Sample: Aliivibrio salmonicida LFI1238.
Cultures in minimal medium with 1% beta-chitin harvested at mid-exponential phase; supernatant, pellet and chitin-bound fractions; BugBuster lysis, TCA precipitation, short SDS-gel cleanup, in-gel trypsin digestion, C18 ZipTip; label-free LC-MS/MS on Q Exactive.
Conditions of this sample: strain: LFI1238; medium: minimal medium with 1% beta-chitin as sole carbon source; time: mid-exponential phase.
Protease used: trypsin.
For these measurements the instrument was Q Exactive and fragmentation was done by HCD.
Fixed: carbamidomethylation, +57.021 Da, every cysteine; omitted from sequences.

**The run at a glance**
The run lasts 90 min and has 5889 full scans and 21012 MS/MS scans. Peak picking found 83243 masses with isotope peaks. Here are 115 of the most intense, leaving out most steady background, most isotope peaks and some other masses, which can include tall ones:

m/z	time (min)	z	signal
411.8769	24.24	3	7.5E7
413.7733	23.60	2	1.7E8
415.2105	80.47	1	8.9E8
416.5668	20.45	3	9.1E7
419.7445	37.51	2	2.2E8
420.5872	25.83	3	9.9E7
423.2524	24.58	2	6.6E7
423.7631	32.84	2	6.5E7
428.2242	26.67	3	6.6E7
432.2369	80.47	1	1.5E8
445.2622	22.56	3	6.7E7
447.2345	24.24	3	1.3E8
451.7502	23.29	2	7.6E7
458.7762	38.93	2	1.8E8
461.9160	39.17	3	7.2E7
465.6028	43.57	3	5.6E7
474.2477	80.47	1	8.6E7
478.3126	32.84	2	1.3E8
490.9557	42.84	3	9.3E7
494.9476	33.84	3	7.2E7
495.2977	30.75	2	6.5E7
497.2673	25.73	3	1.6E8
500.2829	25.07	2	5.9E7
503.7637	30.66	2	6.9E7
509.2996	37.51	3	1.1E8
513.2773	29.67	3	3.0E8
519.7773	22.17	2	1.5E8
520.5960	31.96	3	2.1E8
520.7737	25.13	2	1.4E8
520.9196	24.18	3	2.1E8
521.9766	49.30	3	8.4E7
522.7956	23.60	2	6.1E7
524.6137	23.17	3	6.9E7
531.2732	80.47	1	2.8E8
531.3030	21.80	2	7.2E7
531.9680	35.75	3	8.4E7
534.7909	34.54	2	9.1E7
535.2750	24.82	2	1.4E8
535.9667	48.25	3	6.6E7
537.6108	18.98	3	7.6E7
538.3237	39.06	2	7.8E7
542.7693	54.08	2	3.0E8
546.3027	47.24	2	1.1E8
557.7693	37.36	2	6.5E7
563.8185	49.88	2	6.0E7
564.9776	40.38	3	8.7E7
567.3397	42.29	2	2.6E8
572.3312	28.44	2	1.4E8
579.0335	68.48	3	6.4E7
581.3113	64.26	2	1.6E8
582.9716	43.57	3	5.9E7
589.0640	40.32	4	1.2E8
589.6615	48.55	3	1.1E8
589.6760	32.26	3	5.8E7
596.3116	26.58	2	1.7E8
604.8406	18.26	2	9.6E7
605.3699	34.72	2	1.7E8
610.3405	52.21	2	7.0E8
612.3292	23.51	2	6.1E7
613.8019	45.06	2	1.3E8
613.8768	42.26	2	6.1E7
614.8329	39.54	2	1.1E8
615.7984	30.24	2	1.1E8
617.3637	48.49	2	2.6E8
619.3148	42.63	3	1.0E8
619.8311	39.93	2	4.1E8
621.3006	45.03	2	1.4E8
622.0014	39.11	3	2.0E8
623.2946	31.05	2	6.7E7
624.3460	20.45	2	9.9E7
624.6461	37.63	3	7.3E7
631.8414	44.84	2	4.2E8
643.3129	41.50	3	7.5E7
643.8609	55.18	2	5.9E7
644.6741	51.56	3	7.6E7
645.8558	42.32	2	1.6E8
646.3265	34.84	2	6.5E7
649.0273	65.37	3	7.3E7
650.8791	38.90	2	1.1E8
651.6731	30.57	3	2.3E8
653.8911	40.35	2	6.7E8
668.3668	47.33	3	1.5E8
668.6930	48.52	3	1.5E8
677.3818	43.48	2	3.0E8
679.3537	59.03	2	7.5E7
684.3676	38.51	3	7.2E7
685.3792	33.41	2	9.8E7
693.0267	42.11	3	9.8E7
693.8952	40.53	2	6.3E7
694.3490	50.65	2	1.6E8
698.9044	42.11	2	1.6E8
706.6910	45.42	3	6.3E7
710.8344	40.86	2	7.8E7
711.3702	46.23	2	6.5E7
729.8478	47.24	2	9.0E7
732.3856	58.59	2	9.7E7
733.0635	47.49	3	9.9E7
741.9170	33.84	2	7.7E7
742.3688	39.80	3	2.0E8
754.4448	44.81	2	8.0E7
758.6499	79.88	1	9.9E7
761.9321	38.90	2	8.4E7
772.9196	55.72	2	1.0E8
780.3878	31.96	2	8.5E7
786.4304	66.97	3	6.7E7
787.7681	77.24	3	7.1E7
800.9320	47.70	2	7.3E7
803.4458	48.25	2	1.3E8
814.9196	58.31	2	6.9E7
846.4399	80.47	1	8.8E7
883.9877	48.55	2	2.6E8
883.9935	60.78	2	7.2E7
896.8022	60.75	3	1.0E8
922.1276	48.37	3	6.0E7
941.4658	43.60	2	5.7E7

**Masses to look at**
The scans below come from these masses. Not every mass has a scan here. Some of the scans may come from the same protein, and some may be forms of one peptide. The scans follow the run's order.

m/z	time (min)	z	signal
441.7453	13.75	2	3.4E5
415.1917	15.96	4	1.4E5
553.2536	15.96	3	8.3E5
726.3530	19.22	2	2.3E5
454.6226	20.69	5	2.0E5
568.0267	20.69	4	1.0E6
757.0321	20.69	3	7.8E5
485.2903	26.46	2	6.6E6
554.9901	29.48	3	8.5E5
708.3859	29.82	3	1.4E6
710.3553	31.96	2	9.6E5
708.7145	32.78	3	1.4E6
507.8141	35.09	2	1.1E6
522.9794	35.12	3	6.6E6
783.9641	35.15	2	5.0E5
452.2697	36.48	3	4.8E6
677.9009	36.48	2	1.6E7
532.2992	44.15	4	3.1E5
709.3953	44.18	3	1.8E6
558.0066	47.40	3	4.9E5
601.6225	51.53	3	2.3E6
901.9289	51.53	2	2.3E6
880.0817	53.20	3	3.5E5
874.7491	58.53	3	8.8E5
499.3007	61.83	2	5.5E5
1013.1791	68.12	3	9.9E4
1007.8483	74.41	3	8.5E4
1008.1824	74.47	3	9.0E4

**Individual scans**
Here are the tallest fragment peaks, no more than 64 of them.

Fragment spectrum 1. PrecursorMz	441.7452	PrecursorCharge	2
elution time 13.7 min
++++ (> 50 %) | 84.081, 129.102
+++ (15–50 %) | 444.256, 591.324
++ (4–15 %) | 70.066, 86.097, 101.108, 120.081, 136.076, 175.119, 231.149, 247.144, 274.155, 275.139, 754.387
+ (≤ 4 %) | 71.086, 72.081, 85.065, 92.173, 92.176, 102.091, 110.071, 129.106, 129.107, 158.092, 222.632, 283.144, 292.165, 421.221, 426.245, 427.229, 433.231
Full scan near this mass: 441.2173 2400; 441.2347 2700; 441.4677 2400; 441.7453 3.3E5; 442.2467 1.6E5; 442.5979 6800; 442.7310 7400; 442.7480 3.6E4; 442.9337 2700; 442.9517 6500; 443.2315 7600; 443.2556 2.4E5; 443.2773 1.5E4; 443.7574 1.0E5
Top hit: KYFPTAR - 0.99
Protein: Pyruvate kinase (pykF, B6EM22)
Interpreted peaks:
  70.066 P immonium
  84.081 K-NH3 immonium
  101.108 a1
  120.081 F immonium
  136.076 Y immonium
  158.092 y1-NH3
  175.119 y1
  222.632 y4++
  274.155 b2-H2O
  275.139 b2-NH3
  292.165 b2
  421.221 b3-H2O
  426.245 y4-H2O
  427.229 y4-NH3
  433.231 parent-NH3++
  444.256 y4
  591.324 y5
  754.387 y6

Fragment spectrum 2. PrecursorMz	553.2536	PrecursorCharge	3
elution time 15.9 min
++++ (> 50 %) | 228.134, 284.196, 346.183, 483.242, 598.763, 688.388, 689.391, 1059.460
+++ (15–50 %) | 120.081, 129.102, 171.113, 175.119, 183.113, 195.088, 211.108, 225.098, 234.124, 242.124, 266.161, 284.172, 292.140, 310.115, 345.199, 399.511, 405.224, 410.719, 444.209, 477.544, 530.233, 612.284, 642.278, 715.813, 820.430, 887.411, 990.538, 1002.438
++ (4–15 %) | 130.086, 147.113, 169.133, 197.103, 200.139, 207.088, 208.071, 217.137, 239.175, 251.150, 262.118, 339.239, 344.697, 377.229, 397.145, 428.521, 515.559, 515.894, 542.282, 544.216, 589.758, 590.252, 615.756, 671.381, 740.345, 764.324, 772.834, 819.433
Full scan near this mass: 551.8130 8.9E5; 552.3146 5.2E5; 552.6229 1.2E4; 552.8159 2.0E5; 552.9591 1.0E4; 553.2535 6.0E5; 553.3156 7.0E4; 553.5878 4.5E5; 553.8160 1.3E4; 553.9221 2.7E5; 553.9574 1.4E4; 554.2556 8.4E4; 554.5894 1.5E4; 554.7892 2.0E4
Top hit: LNFSHGDFQEHGNR - 0.99
Protein: Pyruvate kinase (pykF, B6EM22)
Interpreted peaks:
  120.081 F immonium
  175.119 y1
  195.088 int. HG
  197.103 int. SH-CO
  200.139 a2
  207.088 int. SH-H2O
  211.108 b2-NH3
  225.098 int. SH
  228.134 b2
  234.124 int. NF-CO
  242.124 y4++
  262.118 int. NF
  310.115 int. HGD
  346.183 y3
  397.145 int. SHGD
  428.521 y11+++
  444.209 y7++
  477.544 y12+++
  483.242 y4
  515.559 y13+++
  515.894 y13+++ M+1
  530.233 y9++
  589.758 y10-H2O++
  590.252 y10-NH3++
  598.763 y10++
  612.284 y5
  642.278 y11++
  715.813 y12++
  740.345 y6
  764.324 y13-NH3++
  772.834 y13++
  887.411 y7
  1002.438 y8
  1059.460 y9

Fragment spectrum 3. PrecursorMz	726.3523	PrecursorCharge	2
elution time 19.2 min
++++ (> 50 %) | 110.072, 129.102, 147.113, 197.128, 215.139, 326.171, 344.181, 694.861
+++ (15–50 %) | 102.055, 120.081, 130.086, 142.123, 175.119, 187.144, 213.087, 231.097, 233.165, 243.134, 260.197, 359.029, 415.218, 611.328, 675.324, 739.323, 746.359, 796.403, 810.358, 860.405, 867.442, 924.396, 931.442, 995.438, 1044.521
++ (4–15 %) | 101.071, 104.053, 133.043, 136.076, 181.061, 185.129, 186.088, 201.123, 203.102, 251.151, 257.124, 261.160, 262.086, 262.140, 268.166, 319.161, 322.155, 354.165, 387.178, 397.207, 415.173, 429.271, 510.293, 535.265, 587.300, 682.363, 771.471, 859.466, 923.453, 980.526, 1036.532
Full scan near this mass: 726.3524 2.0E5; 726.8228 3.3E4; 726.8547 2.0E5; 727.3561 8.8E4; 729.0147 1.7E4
Top hit: LTELANAGM[+15.9949]NVM[+15.9949]R - 0.99
Protein: Pyruvate kinase (pykF, B6EM22)
Interpreted peaks:
  102.055 E immonium
  104.053 M immonium
  175.119 y1
  187.144 a2
  197.128 b2-H2O
  215.139 b2
  257.124 int. ANA
  322.155 y2
  326.171 b3-H2O
  344.181 b3
  415.218 int. TELA
  510.293 b5-H2O
  535.265 y4
  675.324 y6-CH4SO
  739.323 y6
  746.359 y7-CH4SO
  810.358 y7
  860.405 y8-CH4SO
  924.396 y8
  931.442 y9-CH4SO
  995.438 y9
  1044.521 y10-CH4SO

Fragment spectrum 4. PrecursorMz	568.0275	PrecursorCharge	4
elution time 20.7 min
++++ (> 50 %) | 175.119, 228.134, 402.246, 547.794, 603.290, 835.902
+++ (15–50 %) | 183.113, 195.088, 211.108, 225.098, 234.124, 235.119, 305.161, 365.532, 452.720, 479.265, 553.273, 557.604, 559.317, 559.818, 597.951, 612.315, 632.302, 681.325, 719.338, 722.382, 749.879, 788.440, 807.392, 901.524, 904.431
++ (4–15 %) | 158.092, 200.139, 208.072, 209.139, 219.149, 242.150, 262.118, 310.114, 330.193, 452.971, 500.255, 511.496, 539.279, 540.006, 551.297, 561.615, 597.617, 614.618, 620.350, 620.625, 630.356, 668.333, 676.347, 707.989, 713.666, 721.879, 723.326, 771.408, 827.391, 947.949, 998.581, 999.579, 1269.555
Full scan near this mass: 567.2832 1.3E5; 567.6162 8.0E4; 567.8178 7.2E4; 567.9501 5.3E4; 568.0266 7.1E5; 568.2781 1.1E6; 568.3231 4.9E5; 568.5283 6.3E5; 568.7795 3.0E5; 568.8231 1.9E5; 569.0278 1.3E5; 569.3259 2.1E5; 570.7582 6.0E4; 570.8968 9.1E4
Against scan 2, the neutral mass is about 611.34 Da heavier. Shared peaks include scan 2's b2 and y1. Shifted by that mass, divided by the ion's charge: scan 2's y4++ to 547.794 (y9++ here), y7++ to 749.879 (y12++ here), y9++ to 835.902 (y14++ here), y10++ to 904.431 (y15++ here), y11++ to 947.949 (y16++ here).
Top hit: LNFSHGDFQEHGNRIDNLR - 0.99
Protein: Pyruvate kinase (pykF, B6EM22)
Interpreted peaks:
  158.092 y1-NH3
  175.119 y1
  195.088 int. HG
  200.139 a2
  211.108 b2-NH3
  225.098 int. SH
  228.134 b2
  234.124 int. NF-CO
  262.118 int. NF
  310.114 int. HGD
  365.532 y9+++
  402.246 y3
  479.265 y8++
  500.255 y12+++
  539.279 y9-NH3++
  547.794 y9++
  557.604 y14+++
  603.290 y15+++
  612.315 y10++
  630.356 y5
  632.302 y16+++
  676.347 y11++
  681.325 y17+++
  719.338 y18+++
  749.879 y12++
  807.392 y13++
  827.391 y14-NH3++
  835.902 y14++
  904.431 y15++
  947.949 y16++

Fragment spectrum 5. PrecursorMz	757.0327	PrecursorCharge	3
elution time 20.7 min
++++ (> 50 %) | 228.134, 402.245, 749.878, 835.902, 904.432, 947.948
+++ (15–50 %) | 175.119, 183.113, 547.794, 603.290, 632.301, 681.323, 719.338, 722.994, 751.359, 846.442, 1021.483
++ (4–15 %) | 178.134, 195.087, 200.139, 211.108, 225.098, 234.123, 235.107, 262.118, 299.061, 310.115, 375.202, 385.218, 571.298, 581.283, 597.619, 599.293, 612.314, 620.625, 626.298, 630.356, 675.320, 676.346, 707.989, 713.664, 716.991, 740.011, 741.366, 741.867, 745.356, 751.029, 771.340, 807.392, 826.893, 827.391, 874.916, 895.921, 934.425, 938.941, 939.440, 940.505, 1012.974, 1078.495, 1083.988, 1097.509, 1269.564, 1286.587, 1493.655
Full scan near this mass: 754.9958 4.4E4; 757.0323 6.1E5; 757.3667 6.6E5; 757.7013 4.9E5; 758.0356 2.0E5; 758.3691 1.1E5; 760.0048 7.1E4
The same neutral mass as scan 4, in a different charge state and at about the same time. Shared peaks include that scan's y12++, y13++, y14++, y15++, y16++, y16+++, y17+++ and y18+++.
Top hit: LNFSHGDFQEHGNRIDNLR - 0.99
Protein: Pyruvate kinase (pykF, B6EM22)
Interpreted peaks:
  175.119 y1
  195.087 int. HG
  200.139 a2
  211.108 b2-NH3
  225.098 int. SH
  228.134 b2
  234.123 int. NF-CO
  235.107 int. FS
  262.118 int. NF
  310.115 int. HGD
  375.202 b3
  385.218 y3-NH3
  402.245 y3
  547.794 y9++
  571.298 a5
  581.283 b5-H2O
  599.293 b5
  612.314 y10++
  630.356 y5
  632.301 y16+++
  676.346 y11++
  681.323 y17+++
  719.338 y18+++
  741.366 y12-NH3++
  741.867 y12-NH3++ M+1
  749.878 y12++
  751.029 parent-H2O+++
  751.359 parent-NH3+++
  771.340 b7
  807.392 y13++
  826.893 y14-H2O++
  827.391 y14-NH3++
  835.902 y14++
  895.921 y15-NH3++
  904.432 y15++
  934.425 b16++
  938.941 y16-H2O++
  939.440 y16-NH3++
  947.948 y16++
  1012.974 y17-NH3++
  1021.483 y17++
  1078.495 y18++

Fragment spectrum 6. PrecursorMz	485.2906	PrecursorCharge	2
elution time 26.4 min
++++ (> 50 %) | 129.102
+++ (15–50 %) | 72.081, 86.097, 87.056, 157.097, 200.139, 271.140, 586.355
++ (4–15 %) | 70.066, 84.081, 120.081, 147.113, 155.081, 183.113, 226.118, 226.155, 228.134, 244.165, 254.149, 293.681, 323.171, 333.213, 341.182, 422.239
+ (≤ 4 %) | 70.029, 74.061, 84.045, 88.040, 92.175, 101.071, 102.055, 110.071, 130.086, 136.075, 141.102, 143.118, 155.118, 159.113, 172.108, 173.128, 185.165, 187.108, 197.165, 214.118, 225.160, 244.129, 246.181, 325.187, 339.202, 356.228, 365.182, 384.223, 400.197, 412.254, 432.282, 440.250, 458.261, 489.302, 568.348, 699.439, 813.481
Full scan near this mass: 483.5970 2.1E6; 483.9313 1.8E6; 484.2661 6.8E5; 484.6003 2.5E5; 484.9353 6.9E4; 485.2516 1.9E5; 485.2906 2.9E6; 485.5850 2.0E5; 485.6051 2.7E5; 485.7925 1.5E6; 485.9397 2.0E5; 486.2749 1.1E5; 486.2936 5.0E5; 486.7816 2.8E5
Top hit: GVNLPGVSVK - 0.99
Protein: Pyruvate kinase (pykF, B6EM22)
Interpreted peaks:
  70.066 P immonium
  72.081 V immonium
  84.081 K-NH3 immonium
  86.097 L/I immonium
  87.056 N immonium
  129.102 a2
  130.086 y1-NH3
  147.113 y1
  155.081 int. PG
  157.097 b2
  159.113 int. VS-CO
  187.108 int. VS
  200.139 int. NL-CO
  214.118 int. VN
  226.118 int. GVS-H2O
  228.134 int. NL
  244.129 int. GVS
  246.181 y2
  254.149 int. PGV
  271.140 b3
  293.681 y6++
  325.187 int. NLP
  333.213 y3
  341.182 int. PGVS
  356.228 a4
  384.223 b4
  432.282 y4
  440.250 int. PGVSV
  489.302 y5
  568.348 y6-H2O
  586.355 y6
  699.439 y7
  813.481 y8

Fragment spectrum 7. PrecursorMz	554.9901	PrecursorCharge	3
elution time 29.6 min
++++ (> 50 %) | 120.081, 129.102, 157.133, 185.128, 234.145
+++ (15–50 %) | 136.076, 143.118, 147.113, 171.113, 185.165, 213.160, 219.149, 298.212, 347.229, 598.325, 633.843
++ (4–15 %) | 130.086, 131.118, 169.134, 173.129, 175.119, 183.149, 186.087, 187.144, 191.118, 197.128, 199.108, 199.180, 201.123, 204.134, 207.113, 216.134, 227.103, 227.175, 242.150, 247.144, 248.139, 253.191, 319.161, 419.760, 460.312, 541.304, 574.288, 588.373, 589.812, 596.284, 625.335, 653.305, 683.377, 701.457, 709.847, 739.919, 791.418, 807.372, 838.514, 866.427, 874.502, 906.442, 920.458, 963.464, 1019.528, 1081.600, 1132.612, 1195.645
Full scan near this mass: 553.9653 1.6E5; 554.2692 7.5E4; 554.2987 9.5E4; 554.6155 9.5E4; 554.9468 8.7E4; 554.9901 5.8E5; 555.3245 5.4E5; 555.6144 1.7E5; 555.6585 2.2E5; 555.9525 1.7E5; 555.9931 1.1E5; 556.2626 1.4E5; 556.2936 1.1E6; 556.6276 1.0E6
Top hit: ALLVANGGEHIQIISK - 0.99
Protein: Pyruvate kinase (pykF, B6EM22)
Interpreted peaks:
  129.102 y1-H2O
  130.086 y1-NH3
  143.118 int. VA-CO
  147.113 y1
  157.133 a2
  171.113 int. VA
  173.129 int. IS-CO
  185.128 b2
  185.165 int. LV-CO
  186.087 int. AN
  199.180 int. LL-CO
  201.123 int. IS
  213.160 int. LV
  216.134 y2-H2O
  227.175 int. LL
  234.145 y2
  242.150 int. IQ
  298.212 b3
  347.229 y3
  419.760 y7++
  460.312 y4
  541.304 y10++
  588.373 y5
  589.812 y11-NH3++
  598.325 y11++
  625.335 y12-NH3++
  633.843 y12++
  683.377 y13++
  701.457 y6
  739.919 y14++
  838.514 y7
  1081.600 y10
  1195.645 y11

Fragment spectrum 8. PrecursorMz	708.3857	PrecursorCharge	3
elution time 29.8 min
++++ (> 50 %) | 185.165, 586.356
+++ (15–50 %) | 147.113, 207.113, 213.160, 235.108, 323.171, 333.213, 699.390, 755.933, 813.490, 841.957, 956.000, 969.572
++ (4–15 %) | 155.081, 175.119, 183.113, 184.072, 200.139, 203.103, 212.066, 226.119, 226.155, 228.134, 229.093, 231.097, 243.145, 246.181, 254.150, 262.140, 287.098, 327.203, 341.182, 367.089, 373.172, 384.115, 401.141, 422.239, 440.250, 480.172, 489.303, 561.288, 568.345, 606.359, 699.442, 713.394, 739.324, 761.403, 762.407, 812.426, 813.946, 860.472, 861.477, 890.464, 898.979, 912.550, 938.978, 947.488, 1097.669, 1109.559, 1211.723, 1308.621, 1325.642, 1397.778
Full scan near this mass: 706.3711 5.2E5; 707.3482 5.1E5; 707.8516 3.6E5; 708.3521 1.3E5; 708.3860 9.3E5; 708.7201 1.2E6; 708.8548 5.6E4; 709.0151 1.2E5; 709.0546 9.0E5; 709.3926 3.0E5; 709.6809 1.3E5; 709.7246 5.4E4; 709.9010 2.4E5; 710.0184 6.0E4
Compared with scan 6, the neutral mass is about 1153.57 Da heavier. Recurring here: that scan's y1, y2, y3, y5, y6, y7 and y8.
Top hit: VLNNGDLGENKGVNLPGVSVK - 0.99
Protein: Pyruvate kinase (pykF, B6EM22)
Interpreted peaks:
  147.113 y1
  155.081 int. PG
  185.165 a2
  200.139 int. LN-CO
  213.160 b2
  228.134 int. LN
  229.093 int. NN
  243.145 int. NK
  246.181 y2
  254.150 int. PGV
  287.098 int. NGD
  327.203 b3
  333.213 y3
  341.182 int. PGVS
  401.141 int. NNGD
  440.250 int. PGVSV
  489.303 y5
  568.345 y6-H2O
  586.356 y6
  606.359 y12++
  699.390 y14++
  699.442 y7
  755.933 y15++
  813.490 y8
  841.957 y17++
  890.464 y18-NH3++
  898.979 y18++
  912.550 y9
  947.488 y19-NH3++
  956.000 y19++
  969.572 y10
  1097.669 y11
  1397.778 y14

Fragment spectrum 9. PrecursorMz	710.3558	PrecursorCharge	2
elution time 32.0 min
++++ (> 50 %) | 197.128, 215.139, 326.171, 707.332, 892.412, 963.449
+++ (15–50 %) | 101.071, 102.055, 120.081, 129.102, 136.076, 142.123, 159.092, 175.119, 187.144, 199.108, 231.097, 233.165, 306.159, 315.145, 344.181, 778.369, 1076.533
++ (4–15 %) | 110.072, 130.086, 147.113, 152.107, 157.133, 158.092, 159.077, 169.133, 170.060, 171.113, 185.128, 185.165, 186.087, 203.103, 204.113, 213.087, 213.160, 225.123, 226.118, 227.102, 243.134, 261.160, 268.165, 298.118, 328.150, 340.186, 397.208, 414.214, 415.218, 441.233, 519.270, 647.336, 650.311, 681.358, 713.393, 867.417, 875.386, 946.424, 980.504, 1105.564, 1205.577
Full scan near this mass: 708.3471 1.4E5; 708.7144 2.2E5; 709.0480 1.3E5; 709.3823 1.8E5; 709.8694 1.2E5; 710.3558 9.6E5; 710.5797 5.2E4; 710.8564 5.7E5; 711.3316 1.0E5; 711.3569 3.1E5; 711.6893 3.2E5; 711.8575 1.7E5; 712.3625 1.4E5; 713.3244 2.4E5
Against scan 3, this peptide measures about 31.99 Da lighter. Shared peaks include scan 3's b2, b3 and y1. Moved by the same mass: that scan's y6 to 707.332, y7 to 778.369, y8 to 892.412, y9 to 963.449.
Top hit: LTELANAGMNVMR - 0.99
Protein: Pyruvate kinase (pykF, B6EM22)
Interpreted peaks:
  102.055 E immonium
  157.133 int. LA-CO
  158.092 y1-NH3
  175.119 y1
  185.128 int. LA
  186.087 int. AN
  187.144 a2
  197.128 b2-H2O
  203.103 int. TE-CO
  213.087 int. TE-H2O
  215.139 b2
  225.123 int. EL-H2O
  231.097 int. TE
  243.134 int. EL
  306.159 y2
  326.171 b3-H2O
  344.181 b3
  415.218 int. TELA
  519.270 y4
  650.311 y5
  707.332 y6
  778.369 y7
  875.386 y8-NH3
  892.412 y8
  946.424 y9-NH3
  963.449 y9
  1076.533 y10
  1205.577 y11

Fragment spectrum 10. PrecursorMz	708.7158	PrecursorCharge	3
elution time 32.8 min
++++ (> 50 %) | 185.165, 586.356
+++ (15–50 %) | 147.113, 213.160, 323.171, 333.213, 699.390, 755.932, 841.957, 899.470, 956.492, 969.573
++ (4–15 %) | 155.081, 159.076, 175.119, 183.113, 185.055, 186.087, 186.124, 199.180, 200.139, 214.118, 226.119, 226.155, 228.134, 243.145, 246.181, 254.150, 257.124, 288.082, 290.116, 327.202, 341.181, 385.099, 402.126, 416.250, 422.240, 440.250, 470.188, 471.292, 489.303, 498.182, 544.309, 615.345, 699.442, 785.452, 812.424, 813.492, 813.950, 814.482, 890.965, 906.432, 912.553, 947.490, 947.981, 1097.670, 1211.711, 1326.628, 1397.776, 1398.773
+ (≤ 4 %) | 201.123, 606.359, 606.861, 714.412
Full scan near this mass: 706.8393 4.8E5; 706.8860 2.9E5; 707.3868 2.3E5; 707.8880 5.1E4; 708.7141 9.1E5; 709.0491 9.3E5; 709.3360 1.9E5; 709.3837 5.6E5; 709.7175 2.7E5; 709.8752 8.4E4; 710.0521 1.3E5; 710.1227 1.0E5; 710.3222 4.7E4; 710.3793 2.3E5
Relative to scan 8, this peptide measures about 0.99 Da heavier. Shared peaks include that scan's y9, y10, y11, y12++, y14, y14++, y15++ and y17++. Shifted by that mass, divided by the ion's charge: scan 8's y18++ to 899.470, y19++ to 956.492.
Top hit: VLNN[+0.9840]GDLGENKGVNLPGVSVK - 0.99
Protein: Pyruvate kinase (pykF, B6EM22)
Interpreted peaks:
  147.113 y1
  155.081 int. PG
  185.165 a2
  186.124 int. KG
  200.139 int. LN-CO
  213.160 b2
  214.118 int. VN
  228.134 int. LN
  243.145 int. NK
  246.181 y2
  254.150 int. PGV
  288.082 int. N[+0.9840]GD
  327.202 b3
  333.213 y3
  341.181 int. PGVS
  402.126 int. NN[+0.9840]GD
  440.250 int. PGVSV
  471.292 y5-H2O
  489.303 y5
  586.356 y6
  606.359 y12++
  606.861 y12++ M+1
  699.390 y14++
  699.442 y7
  755.932 y15++
  841.957 y17++
  890.965 y18-NH3++
  899.470 y18++
  912.553 y9
  947.490 y19-H2O++
  947.981 y19-NH3++
  956.492 y19++
  969.573 y10
  1097.670 y11
  1211.711 y12
  1397.776 y14
  1398.773 y14 M+1

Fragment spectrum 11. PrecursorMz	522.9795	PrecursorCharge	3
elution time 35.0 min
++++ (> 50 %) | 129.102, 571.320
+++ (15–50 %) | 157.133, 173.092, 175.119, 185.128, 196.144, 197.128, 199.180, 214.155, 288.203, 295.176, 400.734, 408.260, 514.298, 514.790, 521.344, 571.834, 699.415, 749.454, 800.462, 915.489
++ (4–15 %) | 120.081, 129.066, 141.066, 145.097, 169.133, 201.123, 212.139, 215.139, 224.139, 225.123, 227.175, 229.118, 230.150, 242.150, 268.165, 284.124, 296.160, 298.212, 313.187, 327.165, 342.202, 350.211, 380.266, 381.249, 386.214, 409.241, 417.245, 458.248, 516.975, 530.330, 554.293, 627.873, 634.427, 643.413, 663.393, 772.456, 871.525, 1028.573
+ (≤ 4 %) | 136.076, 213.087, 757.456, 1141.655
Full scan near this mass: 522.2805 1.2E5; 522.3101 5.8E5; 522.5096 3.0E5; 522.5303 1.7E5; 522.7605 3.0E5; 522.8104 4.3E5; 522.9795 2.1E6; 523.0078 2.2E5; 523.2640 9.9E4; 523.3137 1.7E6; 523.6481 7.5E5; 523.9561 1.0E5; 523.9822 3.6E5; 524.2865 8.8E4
Top hit: QLAILLDTKGPEIR - 0.99
Protein: Pyruvate kinase (pykF, B6EM22)
Interpreted peaks:
  157.133 int. LA-CO
  175.119 y1
  185.128 int. LA
  199.180 int. IL-CO
  201.123 int. LD-CO
  212.139 int. TK-H2O
  214.155 a2
  224.139 b2-H2O
  225.123 b2-NH3
  227.175 int. IL
  229.118 int. LD
  230.150 int. TK
  242.150 b2
  284.124 int. GPE
  288.203 y2
  295.176 b3-H2O
  296.160 b3-NH3
  298.212 int. LAI
  313.187 b3
  342.202 int. LLD
  350.211 y6++
  400.734 y7++
  408.260 b4-H2O
  409.241 b4-NH3
  417.245 y3
  458.248 y8++
  514.298 y4
  514.790 y9++
  516.975 parent-H2O+++
  521.344 b5-H2O
  554.293 y5-NH3
  571.320 y5
  627.873 y11++
  634.427 b6-H2O
  663.393 y12++
  699.415 y6
  749.454 b7-H2O
  800.462 y7
  915.489 y8
  1028.573 y9
  1141.655 y10
Likely co-fragmented peptide: TAVEILLER, charge 2, m/z 522.31; its peaks: b2 173.092, y4 530.330, y5 643.413, y6 772.456, y7 871.525

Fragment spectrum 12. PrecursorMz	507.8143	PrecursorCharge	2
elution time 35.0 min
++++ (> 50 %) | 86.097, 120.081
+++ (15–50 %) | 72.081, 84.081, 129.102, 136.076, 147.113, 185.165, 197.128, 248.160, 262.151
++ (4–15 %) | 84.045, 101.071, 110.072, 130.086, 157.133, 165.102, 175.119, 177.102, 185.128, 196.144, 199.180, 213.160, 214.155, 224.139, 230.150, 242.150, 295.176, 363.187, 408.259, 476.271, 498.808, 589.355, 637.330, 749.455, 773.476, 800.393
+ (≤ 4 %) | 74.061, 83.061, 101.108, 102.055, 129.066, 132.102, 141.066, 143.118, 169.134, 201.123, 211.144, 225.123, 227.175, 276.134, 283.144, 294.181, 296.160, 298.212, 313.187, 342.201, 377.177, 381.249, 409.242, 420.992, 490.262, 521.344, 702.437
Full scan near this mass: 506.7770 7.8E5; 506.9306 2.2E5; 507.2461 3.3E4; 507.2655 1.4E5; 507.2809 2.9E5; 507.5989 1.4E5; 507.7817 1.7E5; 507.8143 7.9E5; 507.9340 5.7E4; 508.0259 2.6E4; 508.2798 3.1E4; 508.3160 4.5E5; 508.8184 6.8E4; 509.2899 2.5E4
Compared with scan 11, the neutral mass is about 552.30 Da lighter. The peaks in common include scan 11's b2 and b3. Moved by the same mass: scan 11's y6 to 147.113 (y1 here), y7 to 248.160 (y2 here), y8 to 363.187 (y3 here), y9 to 476.271 (y4 here), y10 to 589.355 (y5 here).
Top hit: QLAILLDTK - 0.99
Protein: Pyruvate kinase (pykF, B6EM22)
Interpreted peaks:
  74.061 T immonium
  84.045 Q-NH3 immonium
  84.081 K-NH3 immonium
  86.097 L/I immonium
  101.071 a1
  101.108 K immonium
  129.102 y1-H2O
  130.086 y1-NH3
  147.113 y1
  157.133 int. LA-CO
  185.128 int. LA
  199.180 int. IL-CO
  214.155 a2
  224.139 b2-H2O
  225.123 b2-NH3
  227.175 int. IL
  230.150 y2-H2O
  242.150 b2
  248.160 y2
  296.160 b3-NH3
  298.212 int. LAI
  313.187 b3
  342.201 int. LLD
  363.187 y3
  408.259 b4-H2O
  409.242 b4-NH3
  476.271 y4
  498.808 parent-H2O++
  521.344 b5-H2O
  589.355 y5
  702.437 y6
  749.455 b7-H2O
  773.476 y7
Likely co-fragmented peptide: VLYFIDSR, charge 2, m/z 506.78; its peaks: y1 175.119, b2 213.160, y2 262.151, y3 377.177, y4 490.262, y5 637.330, y6 800.393

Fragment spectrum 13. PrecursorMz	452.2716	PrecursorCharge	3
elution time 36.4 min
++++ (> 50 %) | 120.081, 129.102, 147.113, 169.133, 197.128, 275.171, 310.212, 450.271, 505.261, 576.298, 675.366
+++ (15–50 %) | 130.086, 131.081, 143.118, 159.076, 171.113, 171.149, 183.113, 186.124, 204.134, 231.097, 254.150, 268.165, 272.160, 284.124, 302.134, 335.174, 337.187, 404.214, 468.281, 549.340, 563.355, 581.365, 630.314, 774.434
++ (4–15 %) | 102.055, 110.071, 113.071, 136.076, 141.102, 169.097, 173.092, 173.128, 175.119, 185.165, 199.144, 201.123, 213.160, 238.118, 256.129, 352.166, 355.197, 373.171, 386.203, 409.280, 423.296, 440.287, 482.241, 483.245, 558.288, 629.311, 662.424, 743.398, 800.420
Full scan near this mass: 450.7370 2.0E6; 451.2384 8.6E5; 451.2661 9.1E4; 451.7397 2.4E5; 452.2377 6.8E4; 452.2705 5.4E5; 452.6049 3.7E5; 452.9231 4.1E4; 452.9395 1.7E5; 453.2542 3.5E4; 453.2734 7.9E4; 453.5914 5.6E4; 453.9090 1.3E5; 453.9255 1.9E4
Top hit: LSAPVIVVATEAGK - 0.99
Protein: Pyruvate kinase (pykF, B6EM22)
Interpreted peaks:
  102.055 E immonium
  129.102 y1-H2O
  130.086 y1-NH3
  131.081 int. SA-CO
  141.102 int. AP-CO
  143.118 int. VA-CO
  147.113 y1
  159.076 int. SA
  169.097 int. AP
  169.133 int. PV-CO
  171.113 int. VA
  171.149 int. VV-CO
  173.092 int. AT
  173.128 a2
  183.113 b2-H2O
  185.165 int. VI-CO
  186.124 y2-H2O
  197.128 int. PV
  199.144 int. VV
  201.123 b2
  204.134 y2
  213.160 int. VI
  231.097 int. TE
  238.118 int. SAP-H2O
  254.150 b3-H2O
  256.129 int. SAP
  268.165 int. APV
  272.160 b3
  275.171 y3
  284.124 int. ATE-H2O
  302.134 int. ATE
  310.212 int. PVI
  355.197 int. SAPV
  373.171 int. ATEA
  386.203 y4-H2O
  404.214 y4
  409.280 int. PVIV
  440.287 a5
  450.271 b5-H2O
  468.281 b5
  505.261 y5
  558.288 y6-H2O
  563.355 b6-H2O
  576.298 y6
  581.365 b6
  662.424 b7-H2O
  675.366 y7
  774.434 y8

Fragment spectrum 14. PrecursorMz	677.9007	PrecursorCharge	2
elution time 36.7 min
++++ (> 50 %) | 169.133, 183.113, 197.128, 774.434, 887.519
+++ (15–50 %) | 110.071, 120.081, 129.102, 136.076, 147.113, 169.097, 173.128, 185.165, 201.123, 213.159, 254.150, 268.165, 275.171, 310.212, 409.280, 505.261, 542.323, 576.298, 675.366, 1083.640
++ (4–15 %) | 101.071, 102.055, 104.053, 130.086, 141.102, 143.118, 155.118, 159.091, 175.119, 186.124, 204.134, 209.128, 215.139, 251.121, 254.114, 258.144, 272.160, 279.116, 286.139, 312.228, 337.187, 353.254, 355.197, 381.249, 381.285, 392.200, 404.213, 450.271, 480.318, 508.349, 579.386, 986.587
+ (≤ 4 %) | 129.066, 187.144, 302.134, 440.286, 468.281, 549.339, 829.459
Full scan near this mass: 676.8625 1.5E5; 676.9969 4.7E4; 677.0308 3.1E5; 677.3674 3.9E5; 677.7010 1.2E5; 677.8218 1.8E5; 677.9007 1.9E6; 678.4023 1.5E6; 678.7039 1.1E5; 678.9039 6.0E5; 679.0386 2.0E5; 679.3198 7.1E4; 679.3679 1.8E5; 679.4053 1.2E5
The same neutral mass as scan 13, in a different charge state and at about the same time. The peaks in common include that scan's y1, y2, y3, y4, y5, y6, y7 and y8.
Top hit: LSAPVIVVATEAGK - 0.99
Protein: Pyruvate kinase (pykF, B6EM22)
Interpreted peaks:
  101.071 int. AG-CO
  102.055 E immonium
  129.066 int. AG
  129.102 y1-H2O
  130.086 y1-NH3
  141.102 int. AP-CO
  147.113 y1
  169.097 int. AP
  169.133 int. PV-CO
  173.128 a2
  183.113 b2-H2O
  185.165 int. VI-CO
  186.124 y2-H2O
  197.128 int. PV
  201.123 b2
  204.134 y2
  213.159 int. VI
  254.150 b3-H2O
  258.144 y3-NH3
  268.165 int. APV
  272.160 b3
  275.171 y3
  302.134 int. ATE
  310.212 int. PVI
  312.228 int. VIV
  355.197 int. SAPV
  381.249 int. APVI
  404.213 y4
  409.280 int. PVIV
  440.286 a5
  450.271 b5-H2O
  468.281 b5
  505.261 y5
  508.349 int. PVIVV
  542.323 y11++
  576.298 y6
  579.386 int. PVIVVA
  675.366 y7
  774.434 y8
  887.519 y9
  986.587 y10
  1083.640 y11

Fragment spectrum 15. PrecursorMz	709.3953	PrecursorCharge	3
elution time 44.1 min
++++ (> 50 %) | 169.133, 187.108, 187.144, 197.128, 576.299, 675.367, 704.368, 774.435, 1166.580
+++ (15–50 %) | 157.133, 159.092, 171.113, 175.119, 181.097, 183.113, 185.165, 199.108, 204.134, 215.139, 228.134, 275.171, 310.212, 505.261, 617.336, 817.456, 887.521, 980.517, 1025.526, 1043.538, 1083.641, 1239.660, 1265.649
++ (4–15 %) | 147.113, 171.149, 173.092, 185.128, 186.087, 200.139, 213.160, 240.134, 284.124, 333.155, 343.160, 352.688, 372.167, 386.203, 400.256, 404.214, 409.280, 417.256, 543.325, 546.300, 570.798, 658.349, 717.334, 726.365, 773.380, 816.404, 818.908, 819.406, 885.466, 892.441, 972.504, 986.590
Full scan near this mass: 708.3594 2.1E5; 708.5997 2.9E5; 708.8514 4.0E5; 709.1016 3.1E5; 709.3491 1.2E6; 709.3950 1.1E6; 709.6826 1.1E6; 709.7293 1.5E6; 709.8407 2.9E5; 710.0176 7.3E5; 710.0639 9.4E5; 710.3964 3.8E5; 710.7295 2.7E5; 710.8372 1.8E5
Against scan 13, this peptide measures about 771.37 Da heavier. The peaks in common include that scan's y1, y2, y3, y4, y5, y6, y7 and y8. Shifted by that mass: scan 13's b2 to 972.504 (b10 here), b3 to 1043.538 (b11 here), b5 to 1239.660 (b13 here).
Top hit: GAVDTAEKLSAPVIVVATEAGK - 0.99
Protein: Pyruvate kinase (pykF, B6EM22)
Interpreted peaks:
  147.113 y1
  169.133 int. PV-CO
  171.113 int. AV
  173.092 int. TA
  185.165 int. VI-CO
  187.108 y2-NH3
  197.128 int. PV
  200.139 a3
  204.134 y2
  213.160 int. VI
  228.134 b3
  275.171 y3
  310.212 int. PVI
  343.160 b4
  386.203 y4-H2O
  400.256 int. KLSA
  404.214 y4
  409.280 int. PVIV
  505.261 y5
  570.798 b12++
  576.299 y6
  675.367 y7
  774.435 y8
  885.466 b9
  887.521 y9
  972.504 b10
  986.590 y10
  1025.526 b11-H2O
  1043.538 b11
  1083.641 y11
  1239.660 b13

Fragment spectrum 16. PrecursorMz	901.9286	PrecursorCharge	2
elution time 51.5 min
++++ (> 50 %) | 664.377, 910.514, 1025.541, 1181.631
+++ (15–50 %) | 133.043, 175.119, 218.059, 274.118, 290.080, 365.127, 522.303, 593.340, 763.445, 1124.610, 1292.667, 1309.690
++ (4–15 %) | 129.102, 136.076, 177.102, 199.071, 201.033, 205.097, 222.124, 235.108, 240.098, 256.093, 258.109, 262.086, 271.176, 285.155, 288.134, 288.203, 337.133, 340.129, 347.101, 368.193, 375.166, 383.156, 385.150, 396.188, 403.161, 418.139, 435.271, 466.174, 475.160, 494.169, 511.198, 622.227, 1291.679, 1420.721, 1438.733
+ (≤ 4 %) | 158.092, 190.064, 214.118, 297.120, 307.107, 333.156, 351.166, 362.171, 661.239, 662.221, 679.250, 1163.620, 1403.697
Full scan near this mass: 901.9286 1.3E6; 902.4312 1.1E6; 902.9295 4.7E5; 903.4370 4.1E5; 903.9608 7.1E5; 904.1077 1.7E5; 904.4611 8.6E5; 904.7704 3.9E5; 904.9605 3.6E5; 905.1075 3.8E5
Top hit: FGCEQGVDFVAASFIR - 0.99
Protein: Pyruvate kinase (pykF, B6EM22)
Interpreted peaks:
  133.043 C(cam) immonium
  158.092 y1-NH3
  175.119 y1
  177.102 a2
  190.064 int. GC-CO
  205.097 b2
  218.059 int. GC
  235.108 int. SF
  240.098 int. EQ-H2O
  258.109 int. EQ
  262.086 int. CE-CO
  271.176 y2-NH3
  285.155 int. QGV
  288.203 y2
  290.080 int. CE
  337.133 a3
  347.101 int. GCE
  362.171 int. VDF
  365.127 b3
  418.139 int. CEQ
  435.271 y3
  466.174 a4
  475.160 int. GCEQ
  494.169 b4
  522.303 y4
  593.340 y5
  622.227 b5
  661.239 b6-H2O
  662.221 b6-NH3
  664.377 y6
  679.250 b6
  763.445 y7
  910.514 y8
  1025.541 y9
  1124.610 y10
  1163.620 y11-H2O
  1181.631 y11
  1291.679 y12-H2O
  1292.667 y12-NH3
  1309.690 y12
  1420.721 y13-H2O
  1438.733 y13

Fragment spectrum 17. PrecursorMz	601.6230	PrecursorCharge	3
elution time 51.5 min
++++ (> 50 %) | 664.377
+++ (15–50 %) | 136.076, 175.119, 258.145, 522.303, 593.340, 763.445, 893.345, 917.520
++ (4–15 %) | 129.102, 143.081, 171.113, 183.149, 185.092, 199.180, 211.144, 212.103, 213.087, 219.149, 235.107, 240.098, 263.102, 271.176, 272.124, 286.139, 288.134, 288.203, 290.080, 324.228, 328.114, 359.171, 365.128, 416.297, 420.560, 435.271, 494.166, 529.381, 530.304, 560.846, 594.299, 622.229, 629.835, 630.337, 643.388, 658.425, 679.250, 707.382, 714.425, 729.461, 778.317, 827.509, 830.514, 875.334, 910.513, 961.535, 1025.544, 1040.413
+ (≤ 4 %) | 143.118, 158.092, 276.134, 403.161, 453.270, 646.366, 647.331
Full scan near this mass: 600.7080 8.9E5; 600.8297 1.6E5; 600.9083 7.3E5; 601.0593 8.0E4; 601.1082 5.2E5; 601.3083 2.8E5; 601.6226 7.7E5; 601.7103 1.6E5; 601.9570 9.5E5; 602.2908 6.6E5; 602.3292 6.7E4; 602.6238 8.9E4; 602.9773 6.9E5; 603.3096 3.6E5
The same neutral mass as scan 16, in a different charge state and at about the same time. The peaks in common include scan 16's y2, y3, y4, y5, y6, y7, y8 and y9.
Top hit: FGCEQGVDFVAASFIR - 0.99
Protein: Pyruvate kinase (pykF, B6EM22)
Interpreted peaks:
  143.081 int. AA
  143.118 int. VA-CO
  158.092 y1-NH3
  171.113 int. VA
  175.119 y1
  235.107 int. SF
  263.102 int. DF
  271.176 y2-NH3
  272.124 int. GVD
  288.203 y2
  290.080 int. CE
  365.128 b3
  435.271 y3
  494.166 b4
  522.303 y4
  593.340 y5
  622.229 b5
  646.366 y6-H2O
  664.377 y6
  679.250 b6
  763.445 y7
  778.317 b7
  875.334 b8-H2O
  893.345 b8
  910.513 y8
  1025.544 y9
  1040.413 b9

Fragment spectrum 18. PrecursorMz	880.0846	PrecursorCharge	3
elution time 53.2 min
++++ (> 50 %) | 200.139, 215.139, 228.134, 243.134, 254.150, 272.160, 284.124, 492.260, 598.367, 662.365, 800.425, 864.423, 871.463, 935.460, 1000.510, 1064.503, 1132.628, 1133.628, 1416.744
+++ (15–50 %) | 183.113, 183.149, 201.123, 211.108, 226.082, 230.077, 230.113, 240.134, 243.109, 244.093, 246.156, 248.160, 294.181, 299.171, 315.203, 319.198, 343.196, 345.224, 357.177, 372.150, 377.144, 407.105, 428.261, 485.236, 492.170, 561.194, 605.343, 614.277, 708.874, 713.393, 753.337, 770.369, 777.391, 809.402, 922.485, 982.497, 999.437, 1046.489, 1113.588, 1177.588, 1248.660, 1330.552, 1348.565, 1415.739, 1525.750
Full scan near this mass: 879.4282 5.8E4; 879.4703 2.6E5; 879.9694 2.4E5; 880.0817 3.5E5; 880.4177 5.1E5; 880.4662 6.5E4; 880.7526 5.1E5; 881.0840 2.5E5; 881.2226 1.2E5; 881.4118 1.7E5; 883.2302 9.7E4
Top hit: IENQEGVDNFDSILEASDGIM[+15.9949]VAR - 0.99
Protein: Pyruvate kinase (pykF, B6EM22)
Interpreted peaks:
  215.139 a2
  243.134 b2
  246.156 y2
  345.224 y3
  357.177 b3
  372.150 int. ENQ
  377.144 int. DNF
  428.261 y4-CH4SO
  485.236 b4
  492.170 int. DNFD
  492.260 y4
  598.367 y6-CH4SO
  605.343 y5
  614.277 b5
  662.365 y6
  713.393 y7-CH4SO
  753.337 b7-NH3
  770.369 b7
  777.391 y7
  800.425 y8-CH4SO
  864.423 y8
  871.463 y9-CH4SO
  935.460 y9
  999.437 b9
  1000.510 y10-CH4SO
  1046.489 y10-H2O
  1064.503 y10
  1113.588 y11-CH4SO
  1177.588 y11
  1330.552 b12-H2O
  1348.565 b12
Likely co-fragmented peptide: ISAAPADPILGLTDEFK, charge 2, m/z 879.47; its peaks: b2 201.123, b3 272.160, y2 294.181, b4 343.196, y7 809.402, y8 922.485, y10 1132.628, y13 1415.739

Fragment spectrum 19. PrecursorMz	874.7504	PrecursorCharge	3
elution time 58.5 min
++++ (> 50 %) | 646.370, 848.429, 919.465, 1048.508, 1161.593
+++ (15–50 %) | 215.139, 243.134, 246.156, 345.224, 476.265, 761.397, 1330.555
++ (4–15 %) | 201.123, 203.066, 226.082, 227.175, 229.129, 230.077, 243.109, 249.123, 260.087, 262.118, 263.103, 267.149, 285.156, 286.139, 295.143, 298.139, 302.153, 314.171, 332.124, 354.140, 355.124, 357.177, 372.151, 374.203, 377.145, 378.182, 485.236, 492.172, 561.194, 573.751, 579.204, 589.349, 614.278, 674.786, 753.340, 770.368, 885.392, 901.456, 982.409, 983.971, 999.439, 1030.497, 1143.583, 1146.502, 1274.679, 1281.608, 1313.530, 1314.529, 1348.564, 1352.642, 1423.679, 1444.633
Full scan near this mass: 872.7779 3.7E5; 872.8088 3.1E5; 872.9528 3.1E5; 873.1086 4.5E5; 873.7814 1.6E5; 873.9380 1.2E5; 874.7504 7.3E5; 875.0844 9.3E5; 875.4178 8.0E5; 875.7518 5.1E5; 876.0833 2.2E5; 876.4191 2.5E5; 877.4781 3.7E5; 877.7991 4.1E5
Compared with scan 18, this peptide measures about 16.00 Da lighter. Shared peaks include scan 18's b3, b4, b5, b7, b9, b12, y2 and y3. Moved by the same mass: that scan's y4 to 476.265, y5 to 589.349, y6 to 646.370, y7 to 761.397, y8 to 848.429.
Top hit: IENQEGVDNFDSILEASDGIMVAR - 0.99
Protein: Pyruvate kinase (pykF, B6EM22)
Interpreted peaks:
  201.123 int. SI
  203.066 int. DS
  215.139 a2
  227.175 int. IL
  229.129 y2-NH3
  230.077 int. DN
  243.109 int. NQ
  243.134 b2
  246.156 y2
  260.087 int. SDG
  262.118 int. NF
  263.103 int. FD
  286.139 int. EGV
  302.153 int. GIM
  314.171 int. LEA
  345.224 y3
  354.140 int. ENQ-H2O
  357.177 b3
  372.151 int. ENQ
  377.145 int. DNF
  476.265 y4
  485.236 b4
  492.172 int. DNFD
  589.349 y5
  614.278 b5
  646.370 y6
  753.340 b7-NH3
  761.397 y7
  770.368 b7
  848.429 y8
  885.392 b8
  901.456 y9-H2O
  919.465 y9
  982.409 b9-NH3
  999.439 b9
  1030.497 y10-H2O
  1048.508 y10
  1143.583 y11-H2O
  1146.502 b10
  1161.593 y11
  1274.679 y12
  1330.555 b12-H2O
  1348.564 b12
  1444.633 b13-NH3

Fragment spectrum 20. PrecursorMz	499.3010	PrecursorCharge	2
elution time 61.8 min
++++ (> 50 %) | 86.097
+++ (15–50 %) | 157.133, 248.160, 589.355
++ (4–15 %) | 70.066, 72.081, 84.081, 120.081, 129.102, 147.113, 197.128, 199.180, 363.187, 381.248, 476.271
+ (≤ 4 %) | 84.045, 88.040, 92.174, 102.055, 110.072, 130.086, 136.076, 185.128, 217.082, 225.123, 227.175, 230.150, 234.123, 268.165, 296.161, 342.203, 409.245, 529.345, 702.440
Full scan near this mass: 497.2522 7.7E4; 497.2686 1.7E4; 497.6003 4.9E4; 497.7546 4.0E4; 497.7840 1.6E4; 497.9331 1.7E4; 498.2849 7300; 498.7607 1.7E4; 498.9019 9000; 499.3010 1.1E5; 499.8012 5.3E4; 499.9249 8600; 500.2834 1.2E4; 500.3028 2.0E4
Against scan 12, this peptide measures about 17.03 Da lighter. Recurring here: scan 12's y1, y2, y3, y4, y5 and y6. Shifted by that mass: that scan's b2 to 225.123, b3 to 296.161.
Top hit: [-17.0265]-QLAILLDTK - 0.99
Protein: Pyruvate kinase (pykF, B6EM22)
Interpreted peaks:
  84.045 a1
  84.081 K-NH3 immonium
  86.097 L/I immonium
  88.040 D immonium
  129.102 y1-H2O
  130.086 y1-NH3
  147.113 y1
  157.133 int. LA-CO
  185.128 int. LA
  197.128 a2
  199.180 int. IL-CO
  217.082 int. DT
  225.123 b2
  227.175 int. IL
  230.150 y2-H2O
  248.160 y2
  268.165 a3
  296.161 b3
  342.203 int. LLD
  363.187 y3
  381.248 a4
  409.245 b4
  476.271 y4
  589.355 y5
  702.440 y6

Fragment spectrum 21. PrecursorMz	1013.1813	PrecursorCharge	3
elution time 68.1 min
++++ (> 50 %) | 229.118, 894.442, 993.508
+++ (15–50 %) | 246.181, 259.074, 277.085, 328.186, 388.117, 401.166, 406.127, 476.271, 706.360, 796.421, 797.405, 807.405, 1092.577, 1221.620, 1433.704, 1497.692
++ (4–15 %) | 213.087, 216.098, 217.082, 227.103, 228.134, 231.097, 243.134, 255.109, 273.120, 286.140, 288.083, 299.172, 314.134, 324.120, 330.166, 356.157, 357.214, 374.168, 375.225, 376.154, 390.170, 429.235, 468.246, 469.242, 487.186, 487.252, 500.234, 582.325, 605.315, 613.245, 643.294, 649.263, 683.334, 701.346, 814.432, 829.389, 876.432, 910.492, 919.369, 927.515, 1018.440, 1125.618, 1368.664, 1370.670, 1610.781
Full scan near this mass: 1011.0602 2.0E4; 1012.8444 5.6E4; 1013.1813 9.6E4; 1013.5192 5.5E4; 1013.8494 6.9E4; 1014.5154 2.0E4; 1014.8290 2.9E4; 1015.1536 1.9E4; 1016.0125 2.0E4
Top hit: DLVTGNTILVDDGLIEM[+15.9949]EVVSTTETEVK selected as M+1 - 0.99
Protein: Pyruvate kinase (pykF, B6EM22)
Interpreted peaks:
  213.087 int. TE-H2O
  216.098 int. NT
  229.118 b2
  231.097 int. TE
  243.134 int. IE
  246.181 y2
  255.109 int. TGN-H2O
  259.074 int. EM[+15.9949]-H2O
  273.120 int. TGN
  277.085 int. EM[+15.9949]
  286.140 int. DGL
  288.083 int. DDG
  328.186 b3
  330.166 int. TEV
  357.214 y3-H2O
  374.168 int. TGNT
  375.225 y3
  376.154 int. M[+15.9949]EV
  388.117 int. EM[+15.9949]E-H2O
  390.170 int. IEM[+15.9949]
  401.166 int. DDGL
  406.127 int. EM[+15.9949]E
  429.235 b4
  468.246 b5-H2O
  476.271 y4
  605.315 y5
  683.334 b7-H2O
  701.346 b7
  706.360 y6
  796.421 b8-H2O
  797.405 b8-NH3
  807.405 y7
  814.432 b8
  876.432 y8-H2O
  894.442 y8
  910.492 b9-NH3
  927.515 b9
  993.508 y9
  1092.577 y10
  1221.620 y11
  1368.664 y12
  1433.704 y13-CH4SO
  1497.692 y13
  1610.781 y14

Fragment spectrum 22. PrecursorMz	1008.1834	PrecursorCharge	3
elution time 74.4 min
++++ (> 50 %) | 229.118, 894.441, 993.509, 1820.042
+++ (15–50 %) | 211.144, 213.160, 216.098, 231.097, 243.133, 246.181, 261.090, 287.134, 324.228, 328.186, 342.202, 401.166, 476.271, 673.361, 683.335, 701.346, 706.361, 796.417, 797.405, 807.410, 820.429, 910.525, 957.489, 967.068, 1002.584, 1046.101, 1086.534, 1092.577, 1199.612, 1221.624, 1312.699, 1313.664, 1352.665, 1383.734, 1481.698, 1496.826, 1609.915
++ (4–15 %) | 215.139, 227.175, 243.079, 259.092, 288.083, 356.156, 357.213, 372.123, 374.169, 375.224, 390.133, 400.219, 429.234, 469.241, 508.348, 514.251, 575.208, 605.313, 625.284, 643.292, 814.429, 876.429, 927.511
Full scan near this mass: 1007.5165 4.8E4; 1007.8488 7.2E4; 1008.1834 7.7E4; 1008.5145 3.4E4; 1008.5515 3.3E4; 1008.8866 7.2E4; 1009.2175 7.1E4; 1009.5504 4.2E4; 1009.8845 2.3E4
Top hit: DLVTGNTILVDDGLIEMEVVSTTETEVK selected as M+2 - 0.99
Protein: Pyruvate kinase (pykF, B6EM22)
Interpreted peaks:
  213.160 int. LV
  215.139 int. TI
  216.098 int. NT
  227.175 int. IL
  229.118 b2
  231.097 int. TE
  243.079 int. EM-H2O
  243.133 int. IE
  246.181 y2
  261.090 int. EM
  288.083 int. DDG
  328.186 b3
  357.213 y3-H2O
  372.123 int. EME-H2O
  374.169 int. TGNT
  375.224 y3
  390.133 int. EME
  401.166 int. DDGL
  429.234 b4
  476.271 y4
  605.313 y5
  683.335 b7-H2O
  701.346 b7
  706.361 y6
  796.417 b8-H2O
  797.405 b8-NH3
  807.410 y7
  814.429 b8
  876.429 y8-H2O
  894.441 y8
  927.511 b9
  993.509 y9
  1092.577 y10
  1221.624 y11
  1313.664 b13
  1352.665 y12
  1481.698 y13

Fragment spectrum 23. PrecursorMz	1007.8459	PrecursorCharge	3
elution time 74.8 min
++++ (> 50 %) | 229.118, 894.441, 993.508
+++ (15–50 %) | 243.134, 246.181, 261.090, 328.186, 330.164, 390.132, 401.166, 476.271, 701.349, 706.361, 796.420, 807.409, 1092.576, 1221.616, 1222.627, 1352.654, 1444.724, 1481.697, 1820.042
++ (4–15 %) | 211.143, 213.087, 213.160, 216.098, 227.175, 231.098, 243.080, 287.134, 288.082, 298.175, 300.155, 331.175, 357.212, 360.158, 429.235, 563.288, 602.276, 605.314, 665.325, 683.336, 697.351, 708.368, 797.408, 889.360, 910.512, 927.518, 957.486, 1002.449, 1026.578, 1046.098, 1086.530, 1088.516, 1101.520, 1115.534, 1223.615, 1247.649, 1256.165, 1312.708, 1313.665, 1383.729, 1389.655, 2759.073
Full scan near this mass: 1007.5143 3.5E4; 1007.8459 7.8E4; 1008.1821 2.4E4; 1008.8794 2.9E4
Top hit: DLVTGNTILVDDGLIEMEVVSTTETEVK selected as M+1 - 0.99
Protein: Pyruvate kinase (pykF, B6EM22)
Interpreted peaks:
  213.087 int. TE-H2O
  213.160 int. LV
  216.098 int. NT
  227.175 int. IL
  229.118 b2
  231.098 int. TE
  243.080 int. EM-H2O
  243.134 int. IE
  246.181 y2
  261.090 int. EM
  288.082 int. DDG
  328.186 b3
  330.164 int. TEV
  357.212 y3-H2O
  360.158 int. MEV
  390.132 int. EME
  401.166 int. DDGL
  429.235 b4
  476.271 y4
  605.314 y5
  683.336 b7-H2O
  701.349 b7
  706.361 y6
  796.420 b8-H2O
  797.408 b8-NH3
  807.409 y7
  894.441 y8
  927.518 b9
  993.508 y9
  1026.578 b10
  1092.576 y10
  1221.616 y11
  1222.627 y11 M+1
  1313.665 b13
  1352.654 y12
  1444.724 y27-NH3++
  1481.697 y13

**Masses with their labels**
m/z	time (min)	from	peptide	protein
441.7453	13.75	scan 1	KYFPTAR	pykF
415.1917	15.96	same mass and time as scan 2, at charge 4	LNFSHGDFQEHGNR	pykF
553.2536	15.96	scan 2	LNFSHGDFQEHGNR	pykF
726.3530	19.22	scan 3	LTELANAGM[+15.9949]NVM[+15.9949]R	pykF
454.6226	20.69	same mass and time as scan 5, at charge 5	LNFSHGDFQEHGNRIDNLR	pykF
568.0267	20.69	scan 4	LNFSHGDFQEHGNRIDNLR	pykF
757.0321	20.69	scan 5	LNFSHGDFQEHGNRIDNLR	pykF
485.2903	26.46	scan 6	GVNLPGVSVK	pykF
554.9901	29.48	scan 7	ALLVANGGEHIQIISK	pykF
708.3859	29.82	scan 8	VLNNGDLGENKGVNLPGVSVK	pykF
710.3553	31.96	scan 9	LTELANAGMNVMR	pykF
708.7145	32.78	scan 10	VLNN[+0.9840]GDLGENKGVNLPGVSVK	pykF
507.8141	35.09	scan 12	QLAILLDTK	pykF
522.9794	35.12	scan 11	QLAILLDTKGPEIR	pykF
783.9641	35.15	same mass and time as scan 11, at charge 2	QLAILLDTKGPEIR	pykF
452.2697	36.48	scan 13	LSAPVIVVATEAGK	pykF
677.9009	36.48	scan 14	LSAPVIVVATEAGK	pykF
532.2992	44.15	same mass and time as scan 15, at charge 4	GAVDTAEKLSAPVIVVATEAGK	pykF
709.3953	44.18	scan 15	GAVDTAEKLSAPVIVVATEAGK	pykF
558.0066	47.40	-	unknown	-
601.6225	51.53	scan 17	FGCEQGVDFVAASFIR	pykF
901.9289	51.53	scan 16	FGCEQGVDFVAASFIR	pykF
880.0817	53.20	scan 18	IENQEGVDNFDSILEASDGIM[+15.9949]VAR	pykF
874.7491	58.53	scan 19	IENQEGVDNFDSILEASDGIMVAR	pykF
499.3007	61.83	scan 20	[-17.0265]-QLAILLDTK	pykF
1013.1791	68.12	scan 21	DLVTGNTILVDDGLIEM[+15.9949]EVVSTTETEVK selected as M+1	pykF
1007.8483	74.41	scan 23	DLVTGNTILVDDGLIEMEVVSTTETEVK selected as M+1	pykF
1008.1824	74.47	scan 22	DLVTGNTILVDDGLIEMEVVSTTETEVK selected as M+2	pykF

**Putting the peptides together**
- Scans 1, 2, 3, 4, 5, 6, 7, 8, 9, 10, 11, 12, 13, 14, 15, 16, 17, 18, 19, 20, 21, 22 and 23: 14 peptides of Pyruvate kinase (pykF, B6EM22). These scans cover residues 20-51, 60-73, 116-143, 146-166, 180-195, 205-244, 361-382 and 389-395 of its 470 residues.